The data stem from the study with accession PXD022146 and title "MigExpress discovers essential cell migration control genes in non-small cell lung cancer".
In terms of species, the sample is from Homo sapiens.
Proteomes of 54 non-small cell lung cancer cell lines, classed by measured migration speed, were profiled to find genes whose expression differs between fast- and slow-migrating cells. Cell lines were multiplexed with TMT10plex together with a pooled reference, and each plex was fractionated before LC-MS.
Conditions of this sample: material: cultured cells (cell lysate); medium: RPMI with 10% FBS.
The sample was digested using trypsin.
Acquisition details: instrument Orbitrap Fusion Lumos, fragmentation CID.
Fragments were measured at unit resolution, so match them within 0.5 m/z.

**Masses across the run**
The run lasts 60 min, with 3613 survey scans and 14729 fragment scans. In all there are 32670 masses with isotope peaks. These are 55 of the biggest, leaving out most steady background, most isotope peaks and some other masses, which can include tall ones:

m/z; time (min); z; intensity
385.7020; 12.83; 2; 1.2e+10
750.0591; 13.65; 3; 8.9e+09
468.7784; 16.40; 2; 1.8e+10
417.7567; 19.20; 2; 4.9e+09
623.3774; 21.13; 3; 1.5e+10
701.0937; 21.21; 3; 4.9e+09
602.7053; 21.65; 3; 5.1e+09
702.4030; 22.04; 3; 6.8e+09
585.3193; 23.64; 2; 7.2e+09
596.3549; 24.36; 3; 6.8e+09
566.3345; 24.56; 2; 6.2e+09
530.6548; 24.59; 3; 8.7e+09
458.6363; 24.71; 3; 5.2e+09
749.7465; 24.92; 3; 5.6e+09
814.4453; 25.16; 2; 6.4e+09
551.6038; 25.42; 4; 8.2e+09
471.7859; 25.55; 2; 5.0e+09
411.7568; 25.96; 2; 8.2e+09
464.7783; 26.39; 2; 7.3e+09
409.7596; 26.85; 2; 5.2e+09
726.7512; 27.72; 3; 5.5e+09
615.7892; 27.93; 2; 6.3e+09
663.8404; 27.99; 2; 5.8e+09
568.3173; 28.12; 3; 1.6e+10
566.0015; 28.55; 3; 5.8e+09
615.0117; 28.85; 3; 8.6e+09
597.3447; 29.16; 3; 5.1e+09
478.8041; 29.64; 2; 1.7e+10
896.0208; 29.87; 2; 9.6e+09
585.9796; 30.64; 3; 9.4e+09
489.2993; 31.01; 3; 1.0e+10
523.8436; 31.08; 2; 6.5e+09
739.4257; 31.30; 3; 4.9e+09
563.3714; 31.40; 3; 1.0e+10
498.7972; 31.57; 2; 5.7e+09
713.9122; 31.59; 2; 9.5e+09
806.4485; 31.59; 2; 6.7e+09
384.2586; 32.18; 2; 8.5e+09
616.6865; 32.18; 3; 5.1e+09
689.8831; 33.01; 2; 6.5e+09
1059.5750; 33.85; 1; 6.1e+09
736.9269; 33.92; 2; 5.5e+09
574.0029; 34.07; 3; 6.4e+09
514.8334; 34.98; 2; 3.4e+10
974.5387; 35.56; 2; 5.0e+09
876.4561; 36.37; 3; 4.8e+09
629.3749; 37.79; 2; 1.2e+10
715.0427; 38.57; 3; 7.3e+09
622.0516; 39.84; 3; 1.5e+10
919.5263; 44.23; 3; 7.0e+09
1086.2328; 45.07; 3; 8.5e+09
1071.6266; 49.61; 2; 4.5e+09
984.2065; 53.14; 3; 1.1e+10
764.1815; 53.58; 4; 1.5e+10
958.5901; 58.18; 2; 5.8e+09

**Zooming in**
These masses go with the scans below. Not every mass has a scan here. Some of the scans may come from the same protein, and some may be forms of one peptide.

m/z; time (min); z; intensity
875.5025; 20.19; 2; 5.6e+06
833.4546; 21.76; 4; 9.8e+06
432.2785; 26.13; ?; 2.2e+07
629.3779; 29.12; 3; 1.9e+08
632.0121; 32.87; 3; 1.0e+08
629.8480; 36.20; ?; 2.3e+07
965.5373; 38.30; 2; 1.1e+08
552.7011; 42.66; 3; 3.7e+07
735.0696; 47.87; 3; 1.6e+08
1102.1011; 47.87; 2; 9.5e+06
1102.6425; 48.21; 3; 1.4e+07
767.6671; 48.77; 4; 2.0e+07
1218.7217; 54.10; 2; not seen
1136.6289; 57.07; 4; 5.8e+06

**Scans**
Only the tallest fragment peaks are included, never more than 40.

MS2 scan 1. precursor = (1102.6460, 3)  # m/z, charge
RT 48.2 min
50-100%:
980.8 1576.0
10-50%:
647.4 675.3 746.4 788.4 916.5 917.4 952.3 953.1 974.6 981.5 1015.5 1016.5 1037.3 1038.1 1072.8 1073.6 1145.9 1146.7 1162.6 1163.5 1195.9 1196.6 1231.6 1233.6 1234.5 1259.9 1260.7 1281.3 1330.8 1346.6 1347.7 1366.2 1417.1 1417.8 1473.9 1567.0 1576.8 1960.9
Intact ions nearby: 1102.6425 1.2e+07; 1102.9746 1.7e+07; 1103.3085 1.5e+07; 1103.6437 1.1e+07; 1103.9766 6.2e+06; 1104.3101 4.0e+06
Fragment matches: 647.4 is y4, 746.4 is y5, 974.6 is y7, 1073.6 is y8, 952.3 is y13 2+, 980.8 is y14 2+, 1037.3 is y15 2+, 1072.8 is y16 2+, 1145.9 is y17 2+, 1195.9 is y18 2+, 1259.9 is y19 2+, 1417.1 is y22 2+, 675.3 is b4, 788.4 is b5, 916.5 is b6, 1015.5 is b7, 1162.6 is b8, 1233.6 is b9, 1346.6 is b10, 1231.6 is b18 2+, 1366.2 is b21 2+, 917.4 is b6 M+1, 1016.5 is b7 M+1, 1163.5 is b8 M+1, 1234.5 is b9 M+1
Best hit: (tmt)-MISNLQVFAIGPQC(cam)SK(tmt)VEVVASLK(tmt), probability 90%

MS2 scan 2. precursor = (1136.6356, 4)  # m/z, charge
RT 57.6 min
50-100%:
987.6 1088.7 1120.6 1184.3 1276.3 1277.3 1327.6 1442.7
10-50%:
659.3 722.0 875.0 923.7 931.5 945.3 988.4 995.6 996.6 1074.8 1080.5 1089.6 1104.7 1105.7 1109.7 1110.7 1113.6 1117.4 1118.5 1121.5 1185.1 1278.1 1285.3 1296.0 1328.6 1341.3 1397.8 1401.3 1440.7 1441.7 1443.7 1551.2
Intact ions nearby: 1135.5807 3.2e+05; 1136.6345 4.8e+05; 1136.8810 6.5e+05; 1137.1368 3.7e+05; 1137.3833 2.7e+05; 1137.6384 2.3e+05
Fragment matches: 659.3 is y4, 1442.7 is y9, 722.0 is y9 2+, 1184.3 is y17 2+, 1341.3 is y19 2+, 1397.8 is y20 2+, 1285.3 is y29 3+, 1080.5 is b7, 875.0 is b13 2+, 931.5 is b14 2+, 995.6 is b15 2+, 1088.7 is b16 2+, 1401.3 is b22 2+, 1551.2 is b24 2+, 1117.4 is y6 or y25 3+, 1327.6 is b30 3+ or y8-H2O, 1443.7 is y9 M+1
Best hit: (tmt)-NTPFLYDLVM(ox)THALQWPSLTVQWLPEVTK(tmt)PEGK(tmt) as its M+1 isotope, probability 85% / other, probability 15%

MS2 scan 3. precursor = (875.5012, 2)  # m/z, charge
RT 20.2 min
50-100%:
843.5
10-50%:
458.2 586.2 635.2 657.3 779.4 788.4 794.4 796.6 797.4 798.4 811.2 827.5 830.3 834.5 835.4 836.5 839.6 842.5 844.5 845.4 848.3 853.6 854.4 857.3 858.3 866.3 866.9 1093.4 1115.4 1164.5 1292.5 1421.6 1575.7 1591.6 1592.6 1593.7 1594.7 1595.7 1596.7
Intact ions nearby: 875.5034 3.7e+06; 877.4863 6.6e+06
Fragment matches: 635.2 is y5, 1093.4 is y7, 1164.5 is y8, 1292.5 is y9, 1421.6 is y10, 458.2 is b2, 586.2 is b3, 657.3 is b4, 1115.4 is b6, 1575.7 is b10, 788.4 is b10 2+, 866.3 is prec-H2O 2+
Best hit: (tmt)-VEQATK(tmt)PSFER, probability 99%

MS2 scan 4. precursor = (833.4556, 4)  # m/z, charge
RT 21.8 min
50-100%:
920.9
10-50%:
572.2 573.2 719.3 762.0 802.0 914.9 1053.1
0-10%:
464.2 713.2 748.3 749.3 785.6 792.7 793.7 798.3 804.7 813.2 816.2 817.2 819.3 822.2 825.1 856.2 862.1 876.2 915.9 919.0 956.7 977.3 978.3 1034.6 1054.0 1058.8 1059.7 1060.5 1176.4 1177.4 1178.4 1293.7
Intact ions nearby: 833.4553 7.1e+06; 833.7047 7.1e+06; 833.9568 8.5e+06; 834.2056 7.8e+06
Fragment matches: 464.2 is y4, 748.3 is y7, 876.2 is y8, 977.3 is y9, 1176.4 is y11, 920.9 is y21 3+, 572.2 is b3, 719.3 is b13 3+, 762.0 is b14 3+, 1053.1 is b23 3+, 573.2 is b3 M+1, 749.3 is y7 M+1, 978.3 is y9 M+1
Best hit: (tmt)-NIDPVK(tmt)NK(tmt)EINSDQATQGNISSDR, probability 90%

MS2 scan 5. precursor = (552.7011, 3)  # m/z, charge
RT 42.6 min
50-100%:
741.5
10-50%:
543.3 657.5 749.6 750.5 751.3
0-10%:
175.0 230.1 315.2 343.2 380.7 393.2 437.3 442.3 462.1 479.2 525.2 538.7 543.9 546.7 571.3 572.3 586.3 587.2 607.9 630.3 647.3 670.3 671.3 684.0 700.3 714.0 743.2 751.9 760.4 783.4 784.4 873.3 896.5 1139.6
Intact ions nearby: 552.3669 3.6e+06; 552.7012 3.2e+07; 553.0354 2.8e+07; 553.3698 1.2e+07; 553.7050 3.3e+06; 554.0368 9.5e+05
Fragment matches: 175.0 is y1, 760.4 is y4, 543.9 is y7 2+, 657.5 is y9 2+, 343.2 is b1, 442.3 is b2, 571.3 is b3, 670.3 is b4, 783.4 is b5, 896.5 is b6, 684.0 is b8 2+, 741.5 is b9 2+, 630.3 is y3-NH3, 546.7 is prec-H2O 3+, 572.3 is b3 M+1, 671.3 is b4 M+1, 784.4 is b5 M+1
Best hit: (tmt)-IVEVLLIK(tmt)DR, probability 99%

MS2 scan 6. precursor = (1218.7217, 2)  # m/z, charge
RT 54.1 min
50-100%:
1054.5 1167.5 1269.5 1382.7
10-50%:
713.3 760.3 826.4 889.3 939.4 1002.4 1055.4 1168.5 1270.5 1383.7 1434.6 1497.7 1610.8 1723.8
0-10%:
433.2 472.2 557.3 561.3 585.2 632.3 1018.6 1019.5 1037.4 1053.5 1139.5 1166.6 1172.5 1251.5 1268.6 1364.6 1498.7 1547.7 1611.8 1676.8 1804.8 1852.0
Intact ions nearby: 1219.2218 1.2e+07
Fragment matches: 433.2 is y2, 561.3 is y3, 632.3 is y4, 760.3 is y6, 889.3 is y7, 1002.4 is y8, 1172.5 is y10, 1269.5 is y11, 1382.7 is y12, 1497.7 is y13, 1610.8 is y14, 1723.8 is y15, 1852.0 is y16, 472.2 is b3, 585.2 is b4, 713.3 is b5, 826.4 is b6, 939.4 is b7, 1054.5 is b8, 1167.5 is b9, 1434.6 is b12, 1547.7 is b13, 1676.8 is b14, 1804.8 is b16, 1251.5 is y11-H2O, 1364.6 is y12-H2O, 1037.4 is b8-NH3, 557.3 is a4, 1139.5 is a9, 1055.4 is b8 M+1, 1168.5 is b9 M+1, 1270.5 is y11 M+1, 1383.7 is y12 M+1, 1498.7 is y13 M+1, 1611.8 is y14 M+1
Best hit: (tmt)-GANIQLLDLPGIIEGAAQGK(tmt), probability 99%

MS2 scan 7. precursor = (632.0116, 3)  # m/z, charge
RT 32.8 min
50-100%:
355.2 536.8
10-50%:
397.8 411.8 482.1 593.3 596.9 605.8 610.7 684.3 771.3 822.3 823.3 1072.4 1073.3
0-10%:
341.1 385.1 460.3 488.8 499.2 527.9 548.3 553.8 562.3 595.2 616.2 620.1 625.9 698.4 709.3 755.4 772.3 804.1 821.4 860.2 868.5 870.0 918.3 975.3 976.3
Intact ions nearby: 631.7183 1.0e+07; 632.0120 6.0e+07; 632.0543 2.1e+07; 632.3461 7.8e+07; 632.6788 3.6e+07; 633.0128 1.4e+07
Fragment matches: 385.1 is y3, 499.2 is y4, 684.3 is y6, 771.3 is y7, 918.3 is y8, 975.3 is y9, 1072.4 is y10, 536.8 is y10 2+, 593.3 is y11 2+, 482.1 is b2, 595.2 is b3, 709.3 is b4, 355.2 is b4 2+, 822.3 is b5, 411.8 is b5 2+, 488.8 is b7 2+, 562.3 is b8 2+, 605.8 is b9 2+, 755.4 is b12 2+, 804.1 is b13 2+, 596.9 is b9-H2O 2+, 772.3 is y7 M+1, 823.3 is b5 M+1, 1073.3 is y10 M+1
Best hit: (tmt)-DHINLPGFSGQNPLR, probability 99%

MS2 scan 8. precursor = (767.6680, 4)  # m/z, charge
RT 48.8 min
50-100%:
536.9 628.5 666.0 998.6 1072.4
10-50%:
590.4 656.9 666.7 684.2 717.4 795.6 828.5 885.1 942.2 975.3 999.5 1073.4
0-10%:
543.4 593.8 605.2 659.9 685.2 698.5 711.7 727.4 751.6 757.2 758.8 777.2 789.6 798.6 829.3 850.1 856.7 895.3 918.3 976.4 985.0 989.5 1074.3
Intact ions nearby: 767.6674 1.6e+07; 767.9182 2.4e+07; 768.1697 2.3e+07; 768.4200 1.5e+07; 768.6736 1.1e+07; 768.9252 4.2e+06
Relative to scan 7, this peptide measures about 1173.63 Da heavier. Shared peaks include scan 7's y6, y8, y9, y10 and y10 2+. Moved by the same mass, divided by the ion's charge: scan 7's b4 2+ to 942.2 (b14 2+ here), b5 2+ to 998.6 (b15 2+ here).
Fragment matches: 684.2 is y6, 918.3 is y8, 975.3 is y9, 1072.4 is y10, 536.9 is y10 2+, 605.2 is b3, 777.2 is b5, 828.5 is b12 2+, 885.1 is b13 2+, 590.4 is b13 3+, 942.2 is b14 2+, 628.5 is b14 3+, 998.6 is b15 2+, 666.0 is b15 3+, 717.4 is b17 3+, 795.6 is b19 3+, 698.5 is b16 3+ or y13-NH3 2+, 685.2 is y6 M+1, 976.4 is y9 M+1, 1073.4 is y10 M+1
Best hit: (tmt)-FEVGDIMLIRDHINLPGFSGQNPLR, probability 90%

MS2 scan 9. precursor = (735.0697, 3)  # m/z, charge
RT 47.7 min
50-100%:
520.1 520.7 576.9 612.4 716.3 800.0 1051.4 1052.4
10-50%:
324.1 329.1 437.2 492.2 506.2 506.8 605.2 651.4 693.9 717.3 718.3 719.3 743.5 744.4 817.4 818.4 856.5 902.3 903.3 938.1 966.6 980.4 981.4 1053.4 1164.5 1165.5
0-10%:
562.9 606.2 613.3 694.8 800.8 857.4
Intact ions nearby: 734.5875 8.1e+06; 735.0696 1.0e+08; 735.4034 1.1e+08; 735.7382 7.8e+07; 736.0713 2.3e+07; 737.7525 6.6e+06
Fragment matches: 329.1 is y3, 492.2 is y4, 605.2 is y5, 718.3 is y6, 817.4 is y7, 980.4 is y8, 1051.4 is y9, 1164.5 is y10, 651.4 is y11 2+, 716.3 is b6, 902.3 is b7, 520.1 is b8 2+, 576.9 is b9 2+, 612.4 is b10 2+, 693.9 is b11 2+, 743.5 is b12 2+, 800.0 is b13 2+, 856.5 is b14 2+, 938.1 is b15 2+, 966.6 is b16 2+, 606.2 is y5 M+1, 717.3 is b6 M+1, 719.3 is y6 M+1, 818.4 is y7 M+1, 903.3 is b7 M+1, 981.4 is y8 M+1, 1052.4 is y9 M+1, 1165.5 is y10 M+1
Best hit: (tmt)-LSGGGDWHIAYVLLYGPR, probability 99%

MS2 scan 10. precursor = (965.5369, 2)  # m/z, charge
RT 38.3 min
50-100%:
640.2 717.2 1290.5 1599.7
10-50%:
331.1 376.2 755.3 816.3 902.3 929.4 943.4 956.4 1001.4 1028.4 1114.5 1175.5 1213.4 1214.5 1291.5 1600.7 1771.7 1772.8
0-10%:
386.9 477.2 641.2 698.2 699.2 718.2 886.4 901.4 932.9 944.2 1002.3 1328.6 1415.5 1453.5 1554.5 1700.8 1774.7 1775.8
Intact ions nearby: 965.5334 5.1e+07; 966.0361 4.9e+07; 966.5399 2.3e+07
Fragment matches: 376.2 is y1, 477.2 is y2, 640.2 is y3, 755.3 is y4, 902.3 is y5, 1001.4 is y6, 1114.5 is y7, 1213.4 is y8, 1328.6 is y9, 1415.5 is y10, 1599.7 is y12, 331.1 is b1, 717.2 is b5, 816.3 is b6, 929.4 is b7, 1028.4 is b8, 1175.5 is b9, 1290.5 is b10, 1453.5 is b11, 1554.5 is b12, 699.2 is b5-H2O, 901.4 is a7, 956.4 is prec-H2O 2+, 641.2 is y3 M+1, 718.2 is b5 M+1, 1002.3 is y6 M+1, 1214.5 is y8 M+1, 1291.5 is b10 M+1, 1600.7 is y12 M+1
Best hit: (tmt)-TPSSDVLVFDYTK(tmt), probability 99%

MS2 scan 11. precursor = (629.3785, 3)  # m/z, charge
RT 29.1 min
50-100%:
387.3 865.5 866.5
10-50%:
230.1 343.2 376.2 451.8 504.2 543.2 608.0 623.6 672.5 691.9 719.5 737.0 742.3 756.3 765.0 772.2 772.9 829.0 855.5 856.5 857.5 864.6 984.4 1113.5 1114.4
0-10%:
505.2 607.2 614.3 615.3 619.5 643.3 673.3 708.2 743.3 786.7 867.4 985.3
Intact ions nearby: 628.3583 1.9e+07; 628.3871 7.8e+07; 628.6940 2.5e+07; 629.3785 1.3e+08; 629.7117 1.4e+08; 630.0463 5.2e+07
Fragment matches: 376.2 is y1, 504.2 is y2, 387.3 is y4 2+, 451.8 is y5 2+, 672.5 is y9 2+, 737.0 is y10 2+, 772.2 is y11 2+, 343.2 is b1, 543.2 is b3, 614.3 is b4, 742.3 is b5, 855.5 is b6, 984.4 is b7, 1113.5 is b8, 691.9 is b10 2+, 643.3 is y3-NH3, 756.3 is b11 2+ or y4-NH3, 623.6 is prec-H2O 3+, 505.2 is y2 M+1, 743.3 is b5 M+1, 985.3 is b7 M+1, 1114.4 is b8 M+1
Best hit: (tmt)-LAEAQIEELRQK(tmt), probability 99%

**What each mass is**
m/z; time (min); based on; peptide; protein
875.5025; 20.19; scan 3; (tmt)-VEQATK(tmt)PSFER; RBMXL1
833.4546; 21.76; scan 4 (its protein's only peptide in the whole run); (tmt)-NIDPVK(tmt)NK(tmt)EINSDQATQGNISSDR; PDS5A (rests on one peptide)
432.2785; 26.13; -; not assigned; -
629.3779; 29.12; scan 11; (tmt)-LAEAQIEELRQK(tmt); DIABLO
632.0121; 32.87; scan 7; (tmt)-DHINLPGFSGQNPLR; PNP
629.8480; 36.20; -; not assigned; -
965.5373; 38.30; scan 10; (tmt)-TPSSDVLVFDYTK(tmt); RBBP7 (or a close relative)
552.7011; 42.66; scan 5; (tmt)-IVEVLLIK(tmt)DR; RBMXL1
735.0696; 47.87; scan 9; (tmt)-LSGGGDWHIAYVLLYGPR; USP14
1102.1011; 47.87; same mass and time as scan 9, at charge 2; (tmt)-LSGGGDWHIAYVLLYGPR; USP14
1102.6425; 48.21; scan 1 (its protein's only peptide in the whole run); (tmt)-MISNLQVFAIGPQC(cam)SK(tmt)VEVVASLK(tmt); CXCL5 (rests on one peptide)
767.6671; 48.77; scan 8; (tmt)-FEVGDIMLIRDHINLPGFSGQNPLR; PNP
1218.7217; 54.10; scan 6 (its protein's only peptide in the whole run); (tmt)-GANIQLLDLPGIIEGAAQGK(tmt); DRG2 (rests on one peptide)
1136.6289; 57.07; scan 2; (tmt)-NTPFLYDLVM(ox)THALQWPSLTVQWLPEVTK(tmt)PEGK(tmt) as its M+1 isotope; RBBP7

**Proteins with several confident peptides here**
- Scans 2 and 10: 2 peptides of Histone-binding protein RBBP7 (RBBP7, Q16576). These scans cover residues 26-58 and 143-155 of its 425 residues. 1 of the peptides could also come from a close relative.
- Scans 3 and 5: 2 peptides of RNA binding motif protein, X-linked-like-1 (RBMXL1, Q96E39). These scans cover residues 34-43 and 81-91 of its 390 residues.
- Scans 7 and 8: 2 peptides of Purine nucleoside phosphorylase (PNP, P00491). These scans cover residues 124-148 of its 289 residues.